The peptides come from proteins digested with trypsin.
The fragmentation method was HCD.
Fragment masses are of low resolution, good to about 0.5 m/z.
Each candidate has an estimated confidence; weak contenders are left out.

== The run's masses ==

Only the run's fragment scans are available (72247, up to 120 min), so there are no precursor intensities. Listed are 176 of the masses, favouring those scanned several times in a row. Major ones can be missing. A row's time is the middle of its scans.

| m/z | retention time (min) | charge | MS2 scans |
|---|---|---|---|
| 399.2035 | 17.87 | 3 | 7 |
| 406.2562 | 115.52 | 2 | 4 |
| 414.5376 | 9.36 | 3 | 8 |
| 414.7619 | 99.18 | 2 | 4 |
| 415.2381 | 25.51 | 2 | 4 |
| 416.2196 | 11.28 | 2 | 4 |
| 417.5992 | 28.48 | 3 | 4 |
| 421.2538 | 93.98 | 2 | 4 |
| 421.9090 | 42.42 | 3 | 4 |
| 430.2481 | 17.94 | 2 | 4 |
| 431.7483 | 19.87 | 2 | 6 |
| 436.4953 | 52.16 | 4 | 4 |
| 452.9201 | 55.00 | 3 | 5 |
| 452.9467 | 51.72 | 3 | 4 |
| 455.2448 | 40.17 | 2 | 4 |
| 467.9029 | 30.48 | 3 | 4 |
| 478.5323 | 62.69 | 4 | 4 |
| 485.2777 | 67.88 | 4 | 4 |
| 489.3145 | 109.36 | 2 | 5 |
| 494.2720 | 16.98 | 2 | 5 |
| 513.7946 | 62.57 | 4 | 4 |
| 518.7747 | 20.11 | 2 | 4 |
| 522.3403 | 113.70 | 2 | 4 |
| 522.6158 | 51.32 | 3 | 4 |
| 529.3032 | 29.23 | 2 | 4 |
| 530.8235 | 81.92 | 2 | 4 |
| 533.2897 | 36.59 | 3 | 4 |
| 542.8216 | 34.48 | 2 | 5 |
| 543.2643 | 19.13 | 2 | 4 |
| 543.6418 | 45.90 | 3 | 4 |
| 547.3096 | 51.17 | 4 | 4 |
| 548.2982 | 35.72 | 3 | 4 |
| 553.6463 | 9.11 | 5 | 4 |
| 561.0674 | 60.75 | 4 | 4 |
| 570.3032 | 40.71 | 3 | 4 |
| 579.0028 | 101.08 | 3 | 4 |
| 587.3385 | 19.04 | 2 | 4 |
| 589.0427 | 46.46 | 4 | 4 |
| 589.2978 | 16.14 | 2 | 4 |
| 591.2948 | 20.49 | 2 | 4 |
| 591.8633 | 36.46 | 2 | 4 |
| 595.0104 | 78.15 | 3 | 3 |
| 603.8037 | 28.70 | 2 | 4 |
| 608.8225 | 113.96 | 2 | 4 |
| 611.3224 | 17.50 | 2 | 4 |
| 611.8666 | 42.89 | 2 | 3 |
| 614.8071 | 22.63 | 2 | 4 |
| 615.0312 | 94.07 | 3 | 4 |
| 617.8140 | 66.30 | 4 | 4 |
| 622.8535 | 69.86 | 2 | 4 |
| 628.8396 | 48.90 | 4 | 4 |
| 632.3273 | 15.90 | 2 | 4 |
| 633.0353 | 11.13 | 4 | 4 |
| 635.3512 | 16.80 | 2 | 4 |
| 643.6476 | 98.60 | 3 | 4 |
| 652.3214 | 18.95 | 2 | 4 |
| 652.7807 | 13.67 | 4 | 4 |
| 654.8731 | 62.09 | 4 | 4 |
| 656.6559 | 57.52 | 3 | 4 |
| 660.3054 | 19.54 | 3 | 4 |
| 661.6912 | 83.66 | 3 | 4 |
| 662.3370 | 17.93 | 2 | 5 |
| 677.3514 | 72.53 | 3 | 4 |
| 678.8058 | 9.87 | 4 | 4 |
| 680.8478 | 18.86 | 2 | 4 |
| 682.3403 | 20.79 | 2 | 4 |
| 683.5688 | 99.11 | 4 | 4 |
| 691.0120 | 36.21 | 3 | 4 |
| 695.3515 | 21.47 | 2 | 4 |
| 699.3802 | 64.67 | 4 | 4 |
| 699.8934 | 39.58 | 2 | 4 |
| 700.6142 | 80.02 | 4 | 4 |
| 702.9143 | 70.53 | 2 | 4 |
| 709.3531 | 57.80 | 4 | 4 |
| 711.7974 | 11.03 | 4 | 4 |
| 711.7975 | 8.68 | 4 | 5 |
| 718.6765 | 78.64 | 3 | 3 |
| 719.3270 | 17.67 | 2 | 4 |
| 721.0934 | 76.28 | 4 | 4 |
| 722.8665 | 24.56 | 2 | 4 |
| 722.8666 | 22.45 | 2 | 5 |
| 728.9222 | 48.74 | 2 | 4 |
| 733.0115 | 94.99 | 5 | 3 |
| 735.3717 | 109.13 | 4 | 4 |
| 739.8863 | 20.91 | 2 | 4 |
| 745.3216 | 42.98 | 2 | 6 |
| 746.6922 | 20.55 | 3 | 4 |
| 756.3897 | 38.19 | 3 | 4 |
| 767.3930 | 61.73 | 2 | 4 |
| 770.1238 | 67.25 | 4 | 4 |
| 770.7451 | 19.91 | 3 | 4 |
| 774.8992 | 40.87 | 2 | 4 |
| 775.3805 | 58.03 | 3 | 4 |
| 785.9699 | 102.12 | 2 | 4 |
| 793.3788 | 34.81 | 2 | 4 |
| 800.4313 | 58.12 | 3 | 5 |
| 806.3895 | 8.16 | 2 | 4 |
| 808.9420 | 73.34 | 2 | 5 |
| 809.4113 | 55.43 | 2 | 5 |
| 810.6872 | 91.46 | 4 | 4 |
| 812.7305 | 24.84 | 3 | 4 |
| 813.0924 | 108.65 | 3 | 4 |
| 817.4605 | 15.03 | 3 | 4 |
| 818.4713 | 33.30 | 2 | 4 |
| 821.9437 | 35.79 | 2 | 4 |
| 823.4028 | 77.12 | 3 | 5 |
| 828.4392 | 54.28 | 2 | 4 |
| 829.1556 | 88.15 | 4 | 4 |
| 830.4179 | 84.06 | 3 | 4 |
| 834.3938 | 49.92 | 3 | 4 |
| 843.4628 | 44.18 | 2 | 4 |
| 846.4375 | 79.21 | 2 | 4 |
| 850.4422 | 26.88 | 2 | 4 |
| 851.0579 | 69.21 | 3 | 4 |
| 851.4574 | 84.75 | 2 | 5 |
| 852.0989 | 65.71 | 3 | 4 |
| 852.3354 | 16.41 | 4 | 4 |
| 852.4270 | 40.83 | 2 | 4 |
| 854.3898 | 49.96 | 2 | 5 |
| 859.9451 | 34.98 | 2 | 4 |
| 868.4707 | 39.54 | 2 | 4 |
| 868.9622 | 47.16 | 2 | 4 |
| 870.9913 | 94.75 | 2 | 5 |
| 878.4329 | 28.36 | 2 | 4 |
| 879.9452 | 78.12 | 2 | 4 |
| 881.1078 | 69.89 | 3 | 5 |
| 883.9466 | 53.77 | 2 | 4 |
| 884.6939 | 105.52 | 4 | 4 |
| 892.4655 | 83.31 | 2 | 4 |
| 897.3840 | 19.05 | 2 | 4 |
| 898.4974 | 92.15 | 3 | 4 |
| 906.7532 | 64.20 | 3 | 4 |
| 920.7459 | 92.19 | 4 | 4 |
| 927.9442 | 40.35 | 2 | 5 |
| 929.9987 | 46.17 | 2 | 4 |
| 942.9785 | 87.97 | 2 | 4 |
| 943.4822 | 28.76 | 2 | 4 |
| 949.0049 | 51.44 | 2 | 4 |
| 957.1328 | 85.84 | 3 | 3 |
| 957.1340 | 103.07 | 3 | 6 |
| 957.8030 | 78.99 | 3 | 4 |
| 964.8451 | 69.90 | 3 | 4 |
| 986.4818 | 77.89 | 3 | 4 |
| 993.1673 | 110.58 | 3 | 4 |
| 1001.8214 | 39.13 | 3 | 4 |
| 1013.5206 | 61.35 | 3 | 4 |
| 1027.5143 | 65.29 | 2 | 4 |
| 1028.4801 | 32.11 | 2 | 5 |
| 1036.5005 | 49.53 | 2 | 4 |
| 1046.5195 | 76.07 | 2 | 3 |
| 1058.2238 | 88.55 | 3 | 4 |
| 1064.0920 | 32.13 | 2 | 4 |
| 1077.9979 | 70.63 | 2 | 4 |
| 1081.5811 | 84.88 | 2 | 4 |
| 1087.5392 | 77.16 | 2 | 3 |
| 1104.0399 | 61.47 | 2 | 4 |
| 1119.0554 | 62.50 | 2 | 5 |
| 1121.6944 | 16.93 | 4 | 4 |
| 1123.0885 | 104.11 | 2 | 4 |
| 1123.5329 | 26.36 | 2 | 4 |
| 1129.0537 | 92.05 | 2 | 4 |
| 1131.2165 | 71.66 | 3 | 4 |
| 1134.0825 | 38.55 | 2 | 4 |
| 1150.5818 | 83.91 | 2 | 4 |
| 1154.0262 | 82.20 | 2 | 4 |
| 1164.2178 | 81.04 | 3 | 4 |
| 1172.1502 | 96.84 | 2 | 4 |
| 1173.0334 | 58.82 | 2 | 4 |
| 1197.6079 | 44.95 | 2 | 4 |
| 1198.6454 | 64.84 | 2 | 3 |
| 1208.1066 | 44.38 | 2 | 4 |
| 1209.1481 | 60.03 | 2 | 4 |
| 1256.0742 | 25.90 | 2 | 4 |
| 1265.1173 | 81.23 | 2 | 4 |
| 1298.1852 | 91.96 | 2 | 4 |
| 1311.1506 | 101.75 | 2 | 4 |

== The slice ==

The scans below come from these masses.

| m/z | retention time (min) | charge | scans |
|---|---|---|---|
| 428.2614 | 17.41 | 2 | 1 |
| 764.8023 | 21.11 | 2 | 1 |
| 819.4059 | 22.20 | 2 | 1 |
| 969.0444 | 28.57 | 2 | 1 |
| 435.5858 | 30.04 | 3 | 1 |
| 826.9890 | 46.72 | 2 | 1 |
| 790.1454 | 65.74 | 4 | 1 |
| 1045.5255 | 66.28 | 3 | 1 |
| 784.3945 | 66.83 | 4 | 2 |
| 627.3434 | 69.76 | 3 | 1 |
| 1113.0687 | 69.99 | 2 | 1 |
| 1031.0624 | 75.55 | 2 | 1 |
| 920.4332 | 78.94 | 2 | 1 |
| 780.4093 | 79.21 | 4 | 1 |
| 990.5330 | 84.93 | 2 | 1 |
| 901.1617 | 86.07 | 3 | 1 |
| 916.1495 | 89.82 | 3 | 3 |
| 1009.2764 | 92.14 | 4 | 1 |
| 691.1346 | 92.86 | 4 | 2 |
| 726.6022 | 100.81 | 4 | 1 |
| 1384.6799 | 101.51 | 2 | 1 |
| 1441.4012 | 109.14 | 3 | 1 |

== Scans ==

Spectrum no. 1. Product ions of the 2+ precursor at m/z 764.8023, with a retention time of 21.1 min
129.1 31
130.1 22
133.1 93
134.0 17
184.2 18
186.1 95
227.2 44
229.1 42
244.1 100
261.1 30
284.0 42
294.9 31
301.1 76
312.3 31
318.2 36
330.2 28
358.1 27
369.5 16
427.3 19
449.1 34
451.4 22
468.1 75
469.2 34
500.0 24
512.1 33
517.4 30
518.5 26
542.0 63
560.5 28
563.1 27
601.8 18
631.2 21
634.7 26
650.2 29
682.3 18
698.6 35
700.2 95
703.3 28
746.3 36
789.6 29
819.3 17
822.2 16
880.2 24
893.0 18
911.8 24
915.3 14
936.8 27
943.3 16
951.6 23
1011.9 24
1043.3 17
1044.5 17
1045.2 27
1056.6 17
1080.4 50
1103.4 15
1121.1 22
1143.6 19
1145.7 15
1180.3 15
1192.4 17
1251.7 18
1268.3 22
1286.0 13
Top hit: GAAGTQYDDSNMGQN
Est. probability: 0.99
Annotated peaks:
133.1  y1+
261.1  y2+
318.2  y3+
449.1  y4+
563.1  y5+
650.2  y6+
880.2  y8+
1043.3  y9+
129.1  b2+
358.1  b5+
1080.4  b11+
301.1  y3-NH3+
631.2  b7-H2O+
746.3  b8-H2O+
229.1  a4+
330.2  a5+

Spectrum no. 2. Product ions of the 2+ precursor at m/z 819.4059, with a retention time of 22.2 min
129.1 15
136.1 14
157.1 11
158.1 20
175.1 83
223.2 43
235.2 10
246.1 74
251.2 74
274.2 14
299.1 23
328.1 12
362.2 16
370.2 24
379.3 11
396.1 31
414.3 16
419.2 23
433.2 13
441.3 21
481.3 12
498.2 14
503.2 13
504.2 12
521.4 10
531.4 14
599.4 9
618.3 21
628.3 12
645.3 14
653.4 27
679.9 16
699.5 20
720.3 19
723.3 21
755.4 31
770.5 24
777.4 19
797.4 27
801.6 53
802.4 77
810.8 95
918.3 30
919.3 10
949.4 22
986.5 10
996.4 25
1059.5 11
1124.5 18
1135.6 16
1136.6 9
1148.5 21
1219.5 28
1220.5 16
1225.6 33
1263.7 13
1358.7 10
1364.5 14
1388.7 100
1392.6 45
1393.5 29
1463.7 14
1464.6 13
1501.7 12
Top hit: VYRATESAAWQEAR
Est. probability: 0.99
Annotated peaks:
175.1  y1+
246.1  y2+
503.2  y4+
918.3  y8+
1148.5  y10+
1219.5  y11+
419.2  b3+
720.3  b6+
949.4  b9+
1135.6  b10+
1263.7  b11+
1392.6  b12+
1463.7  b13+
157.1  y1-H2O+
158.1  y1-NH3+
1358.7  y12-NH3+
235.2  a2+
810.8  parent-H2O++
136.1  immonium Y
919.3  y8+ 13C
1136.6  b10+ 13C
1220.5  y11+ 13C
1393.5  b12+ 13C
1464.6  b13+ 13C

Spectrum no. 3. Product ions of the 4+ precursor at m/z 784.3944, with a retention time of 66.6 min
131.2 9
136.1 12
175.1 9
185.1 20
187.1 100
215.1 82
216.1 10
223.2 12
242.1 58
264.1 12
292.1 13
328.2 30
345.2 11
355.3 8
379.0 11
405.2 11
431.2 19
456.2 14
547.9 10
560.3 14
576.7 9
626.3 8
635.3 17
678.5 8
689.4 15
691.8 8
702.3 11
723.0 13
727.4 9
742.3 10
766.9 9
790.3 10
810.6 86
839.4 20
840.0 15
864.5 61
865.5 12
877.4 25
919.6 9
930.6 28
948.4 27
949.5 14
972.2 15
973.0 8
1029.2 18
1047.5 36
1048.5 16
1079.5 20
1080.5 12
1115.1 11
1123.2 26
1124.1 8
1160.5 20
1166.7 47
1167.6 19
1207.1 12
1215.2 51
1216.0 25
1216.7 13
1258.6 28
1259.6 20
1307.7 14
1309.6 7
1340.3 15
Top hit: TLLQYSPSSTNSQPWHFIVASTEEGKAR
Est. probability: 0.99
Annotated peaks:
175.1  y1+
431.2  y4+
560.3  y5+
689.4  y6+
345.2  y6++
790.3  y7+
877.4  y8+
948.4  y9+
1047.5  y10+
1160.5  y11+
1307.7  y12+
723.0  y13++
864.5  y15++
576.7  y15+++
972.2  y17++
1029.2  y18++
1079.5  y19++
1123.2  y20++
1166.7  y21++
1215.2  y22++
810.6  y22+++
1258.6  y23++
839.4  y23+++
1340.3  y24++
215.1  b2+
328.2  b3+
456.2  b4+
919.6  y16-H2O++
187.1  a2+
678.5  a6+
136.1  immonium Y
1048.5  y10+ 13C

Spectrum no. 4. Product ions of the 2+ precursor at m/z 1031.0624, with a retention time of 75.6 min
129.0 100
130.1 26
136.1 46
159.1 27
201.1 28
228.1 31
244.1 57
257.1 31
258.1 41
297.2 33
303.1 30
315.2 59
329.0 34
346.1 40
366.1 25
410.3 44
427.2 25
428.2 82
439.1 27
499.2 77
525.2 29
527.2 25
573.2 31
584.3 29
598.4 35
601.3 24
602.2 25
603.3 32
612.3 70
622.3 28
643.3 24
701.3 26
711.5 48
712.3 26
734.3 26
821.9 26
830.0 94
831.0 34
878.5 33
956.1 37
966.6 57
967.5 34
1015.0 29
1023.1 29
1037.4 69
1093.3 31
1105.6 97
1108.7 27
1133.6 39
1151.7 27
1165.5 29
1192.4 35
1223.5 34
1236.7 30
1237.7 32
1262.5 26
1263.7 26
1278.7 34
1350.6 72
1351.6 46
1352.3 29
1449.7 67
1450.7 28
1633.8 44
Top hit: ADKIAIVNMGSLFQQVAQK
Est. probability: 0.99
Annotated peaks:
346.1  y3+
573.2  y5+
701.3  y6+
525.2  y9++
1105.6  y10+
1236.7  y11+
1350.6  y12+
1449.7  y13+
1633.8  y15+
315.2  b3+
428.2  b4+
499.2  b5+
612.3  b6+
711.5  b7+
129.0  y1-H2O+
257.1  y2-H2O+
427.2  y4-H2O+
159.1  a2+
584.3  a6+
1351.6  y12+ 13C
1450.7  y13+ 13C

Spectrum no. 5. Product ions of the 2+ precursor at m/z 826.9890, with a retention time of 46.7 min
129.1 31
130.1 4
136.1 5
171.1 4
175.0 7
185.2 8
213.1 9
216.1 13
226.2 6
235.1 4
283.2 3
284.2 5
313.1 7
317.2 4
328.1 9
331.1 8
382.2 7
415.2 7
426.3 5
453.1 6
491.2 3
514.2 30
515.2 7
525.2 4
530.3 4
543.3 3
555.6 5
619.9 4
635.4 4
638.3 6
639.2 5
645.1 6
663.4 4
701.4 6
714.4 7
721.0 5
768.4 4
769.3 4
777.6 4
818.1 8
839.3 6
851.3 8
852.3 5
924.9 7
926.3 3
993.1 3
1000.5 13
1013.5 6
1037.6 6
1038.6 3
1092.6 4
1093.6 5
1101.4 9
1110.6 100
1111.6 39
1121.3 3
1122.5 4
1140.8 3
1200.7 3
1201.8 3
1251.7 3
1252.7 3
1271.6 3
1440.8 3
Top hit: VLDSKPSVLALNIQR
Est. probability: 0.99
Annotated peaks:
175.0  y1+
530.3  y4+
714.4  y6+
1013.5  y9+
1110.6  y10+
663.4  y12++
1440.8  y13+
721.0  y13++
777.6  y14++
213.1  b2+
328.1  b3+
415.2  b4+
543.3  b5+
1092.6  y10-H2O+
1093.6  y10-NH3+
525.2  b5-H2O+
185.2  a2+
818.1  parent-H2O++
1111.6  y10+ 13C

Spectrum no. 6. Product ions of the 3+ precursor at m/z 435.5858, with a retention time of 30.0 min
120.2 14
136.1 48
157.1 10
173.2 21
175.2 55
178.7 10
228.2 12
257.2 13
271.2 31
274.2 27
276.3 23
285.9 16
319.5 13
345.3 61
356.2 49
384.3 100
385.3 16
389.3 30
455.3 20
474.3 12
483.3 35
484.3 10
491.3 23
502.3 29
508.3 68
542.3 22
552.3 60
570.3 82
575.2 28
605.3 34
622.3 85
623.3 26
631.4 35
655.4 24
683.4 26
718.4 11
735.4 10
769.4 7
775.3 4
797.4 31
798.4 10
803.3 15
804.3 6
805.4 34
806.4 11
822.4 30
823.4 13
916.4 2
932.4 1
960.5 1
Top hit: RNIVSLNYAVR
Est. probability: 0.99
Annotated peaks:
175.2  y1+
274.2  y2+
345.3  y3+
173.2  y3++
508.3  y4+
622.3  y5+
735.4  y6+
822.4  y7+
575.2  y10++
271.2  b2+
384.3  b3+
483.3  b4+
570.3  b5+
285.9  b5++
683.4  b6+
797.4  b7+
960.5  b8+
157.1  y1-H2O+
257.2  y2-NH3+
491.3  y4-NH3+
718.4  y6-NH3+
552.3  b5-H2O+
356.2  a3+
455.3  a4+
769.4  a7+
136.1  immonium Y
385.3  b3+ 13C
484.3  b4+ 13C
623.3  y5+ 13C
798.4  b7+ 13C
823.4  y7+ 13C

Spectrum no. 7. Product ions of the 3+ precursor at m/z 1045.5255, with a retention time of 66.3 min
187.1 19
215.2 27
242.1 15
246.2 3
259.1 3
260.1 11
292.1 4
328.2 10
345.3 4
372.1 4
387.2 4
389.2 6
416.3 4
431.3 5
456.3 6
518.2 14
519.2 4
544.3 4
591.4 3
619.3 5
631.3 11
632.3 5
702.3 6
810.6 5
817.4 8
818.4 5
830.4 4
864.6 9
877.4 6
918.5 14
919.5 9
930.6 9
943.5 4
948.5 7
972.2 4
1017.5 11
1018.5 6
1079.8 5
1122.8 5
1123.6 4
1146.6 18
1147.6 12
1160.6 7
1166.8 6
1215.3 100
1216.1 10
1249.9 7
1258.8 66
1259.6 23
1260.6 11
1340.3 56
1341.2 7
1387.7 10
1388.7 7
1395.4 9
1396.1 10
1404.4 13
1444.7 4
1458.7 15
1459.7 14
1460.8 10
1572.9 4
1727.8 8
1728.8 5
The same neutral mass as scan 3, at another charge and at about the same time. Shared peaks include scan 3's y15++, y17++, y19++, y21++, y22++, y22+++, y23++ and y24++.
Top hit: TLLQYSPSSTNSQPWHFIVASTEEGKAR
Est. probability: 0.99
Annotated peaks:
246.2  y2+
431.3  y4+
345.3  y6++
877.4  y8+
948.5  y9+
1160.6  y11+
1444.7  y13+
1727.8  y15+
864.6  y15++
972.2  y17++
1079.8  y19++
1166.8  y21++
1215.3  y22++
810.6  y22+++
1258.8  y23++
1340.3  y24++
1404.4  y25++
215.2  b2+
328.2  b3+
456.3  b4+
619.3  b5+
1395.4  y25-H2O++
187.1  a2+
591.4  a5+
930.6  y25-H2O+++ or y9-H2O+
1728.8  y15+ 13C

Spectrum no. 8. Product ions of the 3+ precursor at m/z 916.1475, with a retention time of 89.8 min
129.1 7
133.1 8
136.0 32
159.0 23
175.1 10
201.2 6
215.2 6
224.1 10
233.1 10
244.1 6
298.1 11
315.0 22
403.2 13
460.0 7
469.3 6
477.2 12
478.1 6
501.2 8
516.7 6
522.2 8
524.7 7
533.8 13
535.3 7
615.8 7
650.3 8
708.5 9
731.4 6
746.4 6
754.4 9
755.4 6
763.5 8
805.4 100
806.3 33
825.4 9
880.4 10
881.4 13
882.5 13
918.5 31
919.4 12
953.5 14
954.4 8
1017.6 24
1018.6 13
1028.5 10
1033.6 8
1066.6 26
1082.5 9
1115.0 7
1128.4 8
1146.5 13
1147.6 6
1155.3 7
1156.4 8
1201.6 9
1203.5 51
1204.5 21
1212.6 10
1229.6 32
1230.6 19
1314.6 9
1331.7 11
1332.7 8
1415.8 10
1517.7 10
Top hit: QLADRVAAQLYWQGEVIPGEISFR
Est. probability: 0.99
Annotated peaks:
175.1  y1+
522.2  y4+
805.4  y7+
403.2  y7++
918.5  y8+
460.0  y8++
1017.6  y9+
1146.5  y10+
1203.5  y11+
1331.7  y12+
1517.7  y13+
1082.5  y19++
754.4  b7+
825.4  b8+
953.5  b9+
477.2  b9++
1066.6  b10+
533.8  b10++
1229.6  b11+
615.8  b11++
1415.8  b12+
708.5  b12++
1314.6  y12-NH3+
224.1  b2-H2O+
1212.6  b11-NH3+
763.5  b13-H2O++
1201.6  a11+
136.0  immonium Y
159.0  immonium W
806.3  y7+ 13C
919.4  y8+ 13C
954.4  b9+ 13C
1018.6  y9+ 13C
1147.6  y10+ 13C
1204.5  y11+ 13C
1230.6  b11+ 13C
1332.7  y12+ 13C

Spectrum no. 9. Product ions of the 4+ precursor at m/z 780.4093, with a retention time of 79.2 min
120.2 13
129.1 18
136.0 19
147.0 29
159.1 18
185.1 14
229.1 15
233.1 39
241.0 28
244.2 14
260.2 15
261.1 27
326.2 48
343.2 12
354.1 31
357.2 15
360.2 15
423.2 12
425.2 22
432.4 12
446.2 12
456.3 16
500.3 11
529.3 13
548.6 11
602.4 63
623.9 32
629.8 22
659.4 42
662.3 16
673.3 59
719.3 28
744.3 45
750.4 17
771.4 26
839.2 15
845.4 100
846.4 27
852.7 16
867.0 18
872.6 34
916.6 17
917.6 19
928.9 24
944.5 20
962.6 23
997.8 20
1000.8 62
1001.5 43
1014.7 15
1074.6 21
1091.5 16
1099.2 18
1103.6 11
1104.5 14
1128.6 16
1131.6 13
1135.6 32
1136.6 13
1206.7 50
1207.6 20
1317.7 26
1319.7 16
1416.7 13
Top hit: EVQYIVLQNIATMSIERKGM(ox)FEPYLK picked at isotope +2
Est. probability: 0.40
Could also be: VPEVDIKGPKVDIDVPDVDVHGPDWHLK (0.05)
Annotated peaks for the first candidate:
147.0  y1+
260.2  y2+
423.2  y3+
1128.6  y9+
872.6  y14++
229.1  b2+
357.2  b3+
845.4  b7+
852.7  b15++
129.1  y1-H2O+
120.2  immonium F
136.0  immonium Y
846.4  b7+ 13C

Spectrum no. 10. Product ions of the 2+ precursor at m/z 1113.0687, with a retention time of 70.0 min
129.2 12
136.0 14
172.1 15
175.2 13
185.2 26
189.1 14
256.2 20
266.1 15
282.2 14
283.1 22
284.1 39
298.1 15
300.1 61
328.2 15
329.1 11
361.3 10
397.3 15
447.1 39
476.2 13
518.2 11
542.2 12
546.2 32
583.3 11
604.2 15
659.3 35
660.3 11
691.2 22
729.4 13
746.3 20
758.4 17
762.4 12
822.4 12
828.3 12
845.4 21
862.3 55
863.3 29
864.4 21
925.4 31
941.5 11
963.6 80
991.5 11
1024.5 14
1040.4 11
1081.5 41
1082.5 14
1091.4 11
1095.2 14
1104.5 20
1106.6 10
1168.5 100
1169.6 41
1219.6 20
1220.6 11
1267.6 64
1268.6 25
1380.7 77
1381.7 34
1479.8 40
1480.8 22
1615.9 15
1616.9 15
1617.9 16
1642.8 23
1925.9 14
Top hit: NGQPWYVLVSGVYASKEEAK
Est. probability: 0.99
Annotated peaks:
476.2  y4+
604.2  y5+
691.2  y6+
762.4  y7+
925.4  y8+
1024.5  y9+
1081.5  y10+
1168.5  y11+
1267.6  y12+
1380.7  y13+
1479.8  y14+
1642.8  y15+
822.4  y15++
1925.9  y17+
963.6  y17++
172.1  b2+
300.1  b3+
397.3  b4+
583.3  b5+
746.3  b6+
845.4  b7+
129.2  y1-H2O+
282.2  b3-H2O+
283.1  b3-NH3+
828.3  b7-NH3+
941.5  b8-NH3+
1040.4  b9-NH3+
136.0  immonium Y
1082.5  y10+ 13C
1169.6  y11+ 13C
1268.6  y12+ 13C
1381.7  y13+ 13C
1480.8  y14+ 13C

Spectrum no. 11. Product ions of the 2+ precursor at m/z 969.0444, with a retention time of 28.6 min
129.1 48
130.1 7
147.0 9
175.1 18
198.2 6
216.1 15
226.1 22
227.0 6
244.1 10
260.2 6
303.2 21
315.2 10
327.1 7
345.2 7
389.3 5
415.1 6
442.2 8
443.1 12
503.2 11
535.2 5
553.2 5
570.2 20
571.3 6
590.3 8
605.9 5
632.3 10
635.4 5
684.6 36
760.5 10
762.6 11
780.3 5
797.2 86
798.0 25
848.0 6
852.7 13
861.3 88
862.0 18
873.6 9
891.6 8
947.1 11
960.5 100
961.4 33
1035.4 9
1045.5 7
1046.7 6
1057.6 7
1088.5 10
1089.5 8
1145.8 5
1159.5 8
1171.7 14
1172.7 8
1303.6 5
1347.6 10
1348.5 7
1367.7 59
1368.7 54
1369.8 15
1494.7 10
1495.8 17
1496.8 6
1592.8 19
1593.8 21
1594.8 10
Top hit: TDKPQPVNALLKEAEKR
Est. probability: 0.99
Annotated peaks:
175.1  y1+
303.2  y2+
503.2  y4+
632.3  y5+
760.5  y6+
873.6  y7+
1057.6  y9+
1171.7  y10+
1367.7  y12+
684.6  y12++
1495.8  y13+
1592.8  y14+
797.2  y14++
861.3  y15++
345.2  b3+
442.2  b4+
570.2  b5+
415.1  y3-NH3+
327.1  b3-H2O+
553.2  b5-NH3+
1159.5  b11-H2O+
571.3  b5+ 13C
1172.7  y10+ 13C
1368.7  y12+ 13C
1496.8  y13+ 13C
1593.8  y14+ 13C

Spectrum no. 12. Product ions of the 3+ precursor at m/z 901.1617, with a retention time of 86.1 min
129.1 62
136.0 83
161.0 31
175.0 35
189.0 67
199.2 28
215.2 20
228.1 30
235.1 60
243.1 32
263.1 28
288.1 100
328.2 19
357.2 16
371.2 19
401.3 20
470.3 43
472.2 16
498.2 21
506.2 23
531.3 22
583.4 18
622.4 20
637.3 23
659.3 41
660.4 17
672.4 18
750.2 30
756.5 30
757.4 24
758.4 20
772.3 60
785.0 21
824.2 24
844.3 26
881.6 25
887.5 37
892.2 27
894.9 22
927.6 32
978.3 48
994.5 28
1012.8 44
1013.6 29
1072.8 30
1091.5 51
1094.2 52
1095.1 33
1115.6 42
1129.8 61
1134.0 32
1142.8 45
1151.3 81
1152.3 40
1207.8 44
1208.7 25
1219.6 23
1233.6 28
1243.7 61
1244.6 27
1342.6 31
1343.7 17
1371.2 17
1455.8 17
Top hit: GMVLNYNGK(carb)LLLVKDIDIQSPTAR
Est. probability: 0.65
Could also be: GMVLNYNGK(carb)LLIVKDIDIQSPTAR (0.15)
Annotated peaks for the first candidate:
175.0  y1+
531.3  y5+
659.3  y6+
772.3  y7+
887.5  y8+
1115.6  y10+
1243.7  y11+
622.4  y11++
1342.6  y12+
672.4  y12++
1455.8  y13+
1012.8  y18++
1094.2  y19++
1151.3  y20++
1207.8  y21++
189.0  b2+
288.1  b3+
401.3  b4+
1129.8  b20++
228.1  y2-H2O+
498.2  b5-NH3+
1219.6  b22-H2O++
161.0  a2+
785.0  y14++ or b14-H2O++
136.0  immonium Y
660.4  y6+ 13C
1244.6  y11+ 13C
1343.7  y12+ 13C

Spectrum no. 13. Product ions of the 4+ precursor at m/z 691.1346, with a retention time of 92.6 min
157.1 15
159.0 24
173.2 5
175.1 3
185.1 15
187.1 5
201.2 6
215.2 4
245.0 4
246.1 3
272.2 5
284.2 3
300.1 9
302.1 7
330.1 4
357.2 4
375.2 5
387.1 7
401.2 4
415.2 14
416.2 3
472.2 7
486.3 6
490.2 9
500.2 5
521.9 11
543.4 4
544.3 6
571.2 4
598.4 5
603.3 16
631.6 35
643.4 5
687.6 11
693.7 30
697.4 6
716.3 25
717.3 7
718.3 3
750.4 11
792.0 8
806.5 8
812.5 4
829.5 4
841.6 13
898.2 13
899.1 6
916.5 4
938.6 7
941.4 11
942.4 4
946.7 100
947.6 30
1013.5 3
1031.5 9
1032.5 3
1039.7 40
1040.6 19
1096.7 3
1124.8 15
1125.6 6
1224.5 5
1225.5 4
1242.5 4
Top hit: LADDVGIWPLVVIRGDVHYVQIGAR
Est. probability: 0.99
Annotated peaks:
175.1  y1+
544.3  y5+
643.4  y6+
806.5  y7+
472.2  y8++
521.9  y9++
792.0  y14++
841.6  y15++
898.2  y16++
946.7  y17++
631.6  y17+++
1039.7  y18++
693.7  y18+++
1124.8  y20++
750.4  y20+++
185.1  b2+
300.1  b3+
415.2  b4+
571.2  b6+
272.2  a3+
157.1  a2+ or y1-H2O+
687.6  b13-H2O++ or y18-H2O+++
159.0  immonium W

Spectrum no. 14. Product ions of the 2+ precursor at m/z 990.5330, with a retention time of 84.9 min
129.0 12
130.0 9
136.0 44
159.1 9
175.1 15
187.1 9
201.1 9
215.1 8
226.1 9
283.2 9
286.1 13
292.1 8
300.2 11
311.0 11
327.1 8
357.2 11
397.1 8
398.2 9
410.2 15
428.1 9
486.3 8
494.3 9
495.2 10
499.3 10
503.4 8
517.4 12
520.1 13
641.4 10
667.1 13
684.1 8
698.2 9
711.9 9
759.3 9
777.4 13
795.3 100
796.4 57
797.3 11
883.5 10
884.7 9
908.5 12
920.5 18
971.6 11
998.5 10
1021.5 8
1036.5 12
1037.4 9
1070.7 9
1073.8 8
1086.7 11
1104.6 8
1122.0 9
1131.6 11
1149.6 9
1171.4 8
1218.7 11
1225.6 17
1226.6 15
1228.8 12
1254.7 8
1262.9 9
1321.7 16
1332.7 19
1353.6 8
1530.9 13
Top hit: TLAAAAQQGFLLPPGFSYK
Est. probability: 0.99
Annotated peaks:
397.1  y3+
698.2  y6+
795.3  y7+
908.5  y8+
1021.5  y9+
1225.6  y11+
1353.6  y12+
883.5  y17++
215.1  b2+
286.1  b3+
357.2  b4+
428.1  b5+
499.3  b6+
129.0  y1-H2O+
292.1  y2-H2O+
410.2  b5-H2O+
187.1  a2+
777.4  y7-H2O+ or y14++
136.0  immonium Y
796.4  y7+ 13C
1226.6  y11+ 13C

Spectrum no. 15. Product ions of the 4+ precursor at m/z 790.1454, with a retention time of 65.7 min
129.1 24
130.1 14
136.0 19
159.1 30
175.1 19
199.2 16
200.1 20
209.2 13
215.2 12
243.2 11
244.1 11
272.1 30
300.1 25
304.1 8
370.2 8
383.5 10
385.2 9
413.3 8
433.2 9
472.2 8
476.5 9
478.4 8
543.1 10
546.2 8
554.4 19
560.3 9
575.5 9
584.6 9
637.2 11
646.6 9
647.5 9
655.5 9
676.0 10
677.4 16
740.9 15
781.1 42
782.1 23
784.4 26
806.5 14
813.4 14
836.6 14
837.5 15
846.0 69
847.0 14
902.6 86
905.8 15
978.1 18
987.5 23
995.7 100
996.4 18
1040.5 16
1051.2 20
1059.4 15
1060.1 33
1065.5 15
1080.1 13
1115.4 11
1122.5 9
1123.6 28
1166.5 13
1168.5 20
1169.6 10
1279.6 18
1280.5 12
Top hit: KQIALTEQGAQWLEENREQVEMIEER
Est. probability: 0.99
Annotated peaks:
175.1  y1+
304.1  y2+
433.2  y3+
546.2  y4+
677.4  y5+
806.5  y6+
781.1  y12++
846.0  y13++
902.6  y14++
995.7  y15++
1059.4  y16++
1123.6  y18++
129.1  b2++
370.2  b3+
554.4  b5+
655.5  b6+
784.4  b7+
1040.5  b10+
1168.5  b11+
159.1  immonium W
1169.6  b11+ 13C

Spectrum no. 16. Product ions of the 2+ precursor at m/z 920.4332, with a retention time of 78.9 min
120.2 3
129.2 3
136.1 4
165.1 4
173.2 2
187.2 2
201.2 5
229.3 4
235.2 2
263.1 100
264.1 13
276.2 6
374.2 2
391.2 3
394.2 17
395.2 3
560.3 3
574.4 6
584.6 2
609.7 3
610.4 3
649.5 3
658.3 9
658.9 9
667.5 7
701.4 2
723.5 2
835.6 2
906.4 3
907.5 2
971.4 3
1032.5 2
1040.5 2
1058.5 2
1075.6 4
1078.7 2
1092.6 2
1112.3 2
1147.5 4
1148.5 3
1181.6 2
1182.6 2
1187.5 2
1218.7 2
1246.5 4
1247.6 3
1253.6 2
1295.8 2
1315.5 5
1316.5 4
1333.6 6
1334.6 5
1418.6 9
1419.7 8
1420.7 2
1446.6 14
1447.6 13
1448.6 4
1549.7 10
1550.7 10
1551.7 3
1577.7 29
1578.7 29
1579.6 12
Top hit: FQDEEVQRDVSIMPF
Est. probability: 0.99
Annotated peaks:
263.1  y2+
394.2  y3+
1092.6  y9+
276.2  b2+
391.2  b3+
1032.5  b8+
1147.5  b9+
1246.5  b10+
1333.6  b11+
1446.6  b12+
1577.7  b13+
1075.6  y9-NH3+
374.2  b3-NH3+
1315.5  b11-H2O+
658.3  b11-H2O++
1418.6  a12+
1549.7  a13+
395.2  y3+ 13C
1148.5  b9+ 13C
1247.6  b10+ 13C
1334.6  b11+ 13C
1447.6  b12+ 13C
1578.7  b13+ 13C

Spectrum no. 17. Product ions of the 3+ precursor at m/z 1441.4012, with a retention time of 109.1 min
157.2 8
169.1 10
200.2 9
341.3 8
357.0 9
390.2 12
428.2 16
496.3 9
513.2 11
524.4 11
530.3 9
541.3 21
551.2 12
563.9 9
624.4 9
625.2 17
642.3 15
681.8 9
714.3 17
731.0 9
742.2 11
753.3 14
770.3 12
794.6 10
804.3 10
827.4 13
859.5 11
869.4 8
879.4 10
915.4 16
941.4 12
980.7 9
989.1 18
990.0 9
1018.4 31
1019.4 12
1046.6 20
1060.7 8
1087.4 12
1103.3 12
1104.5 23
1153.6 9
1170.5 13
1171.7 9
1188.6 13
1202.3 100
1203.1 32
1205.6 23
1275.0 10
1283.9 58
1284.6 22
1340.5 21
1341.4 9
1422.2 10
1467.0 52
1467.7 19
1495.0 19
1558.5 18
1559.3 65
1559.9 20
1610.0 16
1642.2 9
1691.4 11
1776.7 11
Top hit: AIENLTQGNYTPSPGVIYPTLDFLQEQSLITIREEEGGK picked at isotope +1
Est. probability: 0.40
Could also be: AIENLTQGNYTPSPGVIYPTLDFLQEQ(deam)SLITIREEEGGK (0.05); AIENLTQGNYTPSPGVIYPTLDFLQ(deam)EQSLITIREEEGGK (0.05)
Annotated peaks for the first candidate:
390.2  y4+
804.3  y7+
1018.4  y9+
915.4  y16++
989.1  y17++
1046.6  y18++
1103.3  y19++
1153.6  y20++
1202.3  y21++
1283.9  y22++
1340.5  y23++
1467.0  y26++
1776.7  y32++
428.2  b4+
541.3  b5+
642.3  b6+
770.3  b7+
827.4  b8+
941.4  b9+
1104.5  b10+
1205.6  b11+
624.4  b6-H2O+
625.2  b6-NH3+
753.3  b7-NH3+
1087.4  b10-NH3+
1188.6  b11-NH3+
157.2  a2+
1019.4  y9+ 13C

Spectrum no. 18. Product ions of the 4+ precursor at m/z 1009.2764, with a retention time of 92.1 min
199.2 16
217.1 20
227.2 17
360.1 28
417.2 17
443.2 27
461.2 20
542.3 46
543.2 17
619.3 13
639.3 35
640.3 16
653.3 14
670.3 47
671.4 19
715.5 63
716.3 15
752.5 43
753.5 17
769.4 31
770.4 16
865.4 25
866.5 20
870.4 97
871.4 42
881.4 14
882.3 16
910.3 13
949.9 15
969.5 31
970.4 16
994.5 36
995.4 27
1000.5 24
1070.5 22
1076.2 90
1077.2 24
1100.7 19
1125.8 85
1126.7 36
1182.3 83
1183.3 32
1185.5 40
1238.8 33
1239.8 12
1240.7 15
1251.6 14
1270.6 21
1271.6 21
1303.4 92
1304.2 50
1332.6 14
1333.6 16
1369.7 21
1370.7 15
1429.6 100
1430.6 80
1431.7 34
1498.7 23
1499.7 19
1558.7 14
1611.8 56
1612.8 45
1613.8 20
Top hit: AEETSNRVINGVVELPKDQAVLIEPFDTVTVQGFYR
Est. probability: 0.99
Annotated peaks:
542.3  y4+
670.3  y5+
769.4  y6+
870.4  y7+
969.5  y8+
1070.5  y9+
1185.5  y10+
1332.6  y11+
1429.6  y12+
715.5  y12++
1558.7  y13+
1333.6  y23++
1000.5  b9+
1270.6  b12+
1369.7  b13+
1498.7  b14+
1611.8  b15+
1076.2  b20++
1125.8  b21++
1182.3  b22++
1238.8  b23++
1303.4  b24++
653.3  y5-NH3+
543.2  y4+ 13C
671.4  y5+ 13C
770.4  y6+ 13C
871.4  y7+ 13C
970.4  y8+ 13C
1271.6  b12+ 13C
1370.7  b13+ 13C
1430.6  y12+ 13C
1499.7  b14+ 13C
1612.8  b15+ 13C

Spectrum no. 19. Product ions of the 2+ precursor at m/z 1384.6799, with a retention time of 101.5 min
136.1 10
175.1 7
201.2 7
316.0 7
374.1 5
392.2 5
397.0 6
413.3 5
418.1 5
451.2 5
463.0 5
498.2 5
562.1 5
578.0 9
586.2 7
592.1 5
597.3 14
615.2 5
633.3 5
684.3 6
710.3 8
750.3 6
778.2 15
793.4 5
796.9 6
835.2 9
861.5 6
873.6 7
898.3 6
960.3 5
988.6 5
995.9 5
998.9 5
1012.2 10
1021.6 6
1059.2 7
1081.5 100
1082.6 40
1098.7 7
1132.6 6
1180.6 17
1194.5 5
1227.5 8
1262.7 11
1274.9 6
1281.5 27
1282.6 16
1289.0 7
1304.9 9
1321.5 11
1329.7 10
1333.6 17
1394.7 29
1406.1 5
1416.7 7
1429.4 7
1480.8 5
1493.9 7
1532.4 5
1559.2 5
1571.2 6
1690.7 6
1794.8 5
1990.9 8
Top hit: AEDYLGEPVTEAVITVPAYFNDAQR
Est. probability: 0.99
Annotated peaks:
175.1  y1+
374.1  y3+
1081.5  y9+
1180.6  y10+
1281.5  y11+
1394.7  y12+
1794.8  y16+
1990.9  y18+
995.9  y18++
201.2  b2+
316.0  b3+
592.1  b5+
778.2  b7+
586.2  y5-NH3+
451.2  a4+
136.1  immonium Y
1082.6  y9+ 13C
1282.6  y11+ 13C

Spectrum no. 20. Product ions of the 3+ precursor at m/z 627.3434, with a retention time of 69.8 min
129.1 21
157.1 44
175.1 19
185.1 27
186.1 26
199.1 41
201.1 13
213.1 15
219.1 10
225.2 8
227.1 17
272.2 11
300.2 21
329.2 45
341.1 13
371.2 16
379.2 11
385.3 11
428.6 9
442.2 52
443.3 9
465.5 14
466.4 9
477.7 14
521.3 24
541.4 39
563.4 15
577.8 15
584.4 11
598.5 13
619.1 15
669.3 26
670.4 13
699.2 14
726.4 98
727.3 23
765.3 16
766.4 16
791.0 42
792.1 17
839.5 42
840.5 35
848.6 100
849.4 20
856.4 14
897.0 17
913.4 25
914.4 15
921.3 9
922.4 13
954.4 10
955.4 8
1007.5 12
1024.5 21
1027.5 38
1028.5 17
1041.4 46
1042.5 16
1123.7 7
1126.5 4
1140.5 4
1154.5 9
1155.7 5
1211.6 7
Top hit: SPDAMRVVGQLGQVLGPR
Est. probability: 0.99
Annotated peaks:
175.1  y1+
272.2  y2+
329.2  y3+
442.2  y4+
541.4  y5+
669.3  y6+
726.4  y7+
839.5  y8+
1123.7  y11+
791.0  y15++
848.6  y16++
897.0  y17++
185.1  b2+
300.2  b3+
371.2  b4+
379.2  b7++
856.4  b8+
913.4  b9+
1041.4  b10+
521.3  b10++
1154.5  b11+
577.8  b11++
1211.6  b12+
1007.5  y10-NH3+
157.1  a2+ or y1-H2O+
1024.5  y10+ or b10-NH3+
443.3  y4+ 13C
727.3  y7+ 13C
914.4  b9+ 13C
1042.5  b10+ 13C
1155.7  b11+ 13C

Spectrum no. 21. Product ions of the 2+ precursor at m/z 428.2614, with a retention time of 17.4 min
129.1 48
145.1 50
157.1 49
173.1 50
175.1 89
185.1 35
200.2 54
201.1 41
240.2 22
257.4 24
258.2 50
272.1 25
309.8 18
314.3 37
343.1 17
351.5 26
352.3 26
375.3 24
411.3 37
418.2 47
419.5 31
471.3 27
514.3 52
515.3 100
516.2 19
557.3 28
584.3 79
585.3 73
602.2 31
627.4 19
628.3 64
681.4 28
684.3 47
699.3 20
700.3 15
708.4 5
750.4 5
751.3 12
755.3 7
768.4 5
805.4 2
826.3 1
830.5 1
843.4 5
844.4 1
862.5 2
Top hit: REVKAPR
Est. probability: 0.70
Annotated peaks:
175.1  y1+
272.1  y2+
343.1  y3+
471.3  y4+
699.3  y6+
257.4  b4++
584.3  b5+
681.4  b6+
157.1  y1-H2O+
129.1  a1+
258.2  a2+

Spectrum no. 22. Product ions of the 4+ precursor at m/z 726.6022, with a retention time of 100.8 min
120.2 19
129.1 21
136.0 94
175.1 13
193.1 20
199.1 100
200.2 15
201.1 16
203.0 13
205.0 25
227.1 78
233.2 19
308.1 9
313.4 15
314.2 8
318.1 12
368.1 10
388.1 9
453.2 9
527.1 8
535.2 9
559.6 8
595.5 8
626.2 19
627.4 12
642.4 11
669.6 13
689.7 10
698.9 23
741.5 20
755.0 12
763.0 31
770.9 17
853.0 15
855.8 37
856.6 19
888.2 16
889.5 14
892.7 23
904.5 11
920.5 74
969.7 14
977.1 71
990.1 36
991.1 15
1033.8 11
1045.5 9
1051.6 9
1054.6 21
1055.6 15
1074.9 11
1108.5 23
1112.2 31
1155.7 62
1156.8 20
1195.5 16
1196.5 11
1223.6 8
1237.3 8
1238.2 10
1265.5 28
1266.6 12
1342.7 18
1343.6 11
Top hit: LLFGYSDEGDITHLFSGYFDTHIGAK
Est. probability: 0.99
Annotated peaks:
388.1  y4+
626.2  y6+
741.5  y7+
888.2  y8+
1051.6  y9+
1108.5  y10+
1195.5  y11+
1342.7  y12+
990.1  y18++
1054.6  y19++
1112.2  y20++
1155.7  y21++
770.9  y21+++
1237.3  y22++
1265.5  y23++
227.1  b2+
201.1  y2-NH3+
889.5  b16-H2O++
199.1  a2+
120.2  immonium F
136.0  immonium Y
1196.5  y11+ 13C

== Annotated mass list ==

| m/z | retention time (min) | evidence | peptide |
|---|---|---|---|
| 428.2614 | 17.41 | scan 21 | REVKAPR (uncertain) |
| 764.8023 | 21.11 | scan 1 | GAAGTQYDDSNMGQN |
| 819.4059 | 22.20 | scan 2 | VYRATESAAWQEAR |
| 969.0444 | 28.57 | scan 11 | TDKPQPVNALLKEAEKR |
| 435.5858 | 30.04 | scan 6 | RNIVSLNYAVR |
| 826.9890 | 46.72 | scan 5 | VLDSKPSVLALNIQR |
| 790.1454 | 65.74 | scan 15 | KQIALTEQGAQWLEENREQVEMIEER |
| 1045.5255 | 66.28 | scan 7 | TLLQYSPSSTNSQPWHFIVASTEEGKAR |
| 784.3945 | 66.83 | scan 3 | TLLQYSPSSTNSQPWHFIVASTEEGKAR |
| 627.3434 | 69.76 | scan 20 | SPDAMRVVGQLGQVLGPR |
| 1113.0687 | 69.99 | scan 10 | NGQPWYVLVSGVYASKEEAK |
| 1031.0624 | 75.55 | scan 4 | ADKIAIVNMGSLFQQVAQK |
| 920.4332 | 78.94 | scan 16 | FQDEEVQRDVSIMPF |
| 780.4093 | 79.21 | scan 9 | EVQYIVLQNIATMSIERKGM(ox)FEPYLK picked at isotope +2 (only a guess) |
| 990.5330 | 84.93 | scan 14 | TLAAAAQQGFLLPPGFSYK |
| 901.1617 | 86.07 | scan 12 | GMVLNYNGK(carb)LLLVKDIDIQSPTAR (uncertain) |
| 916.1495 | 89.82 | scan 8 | QLADRVAAQLYWQGEVIPGEISFR |
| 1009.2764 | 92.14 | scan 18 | AEETSNRVINGVVELPKDQAVLIEPFDTVTVQGFYR |
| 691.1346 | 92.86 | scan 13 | LADDVGIWPLVVIRGDVHYVQIGAR |
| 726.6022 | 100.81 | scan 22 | LLFGYSDEGDITHLFSGYFDTHIGAK |
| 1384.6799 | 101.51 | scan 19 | AEDYLGEPVTEAVITVPAYFNDAQR |
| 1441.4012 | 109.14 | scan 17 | AIENLTQGNYTPSPGVIYPTLDFLQEQSLITIREEEGGK picked at isotope +1 (only a guess) |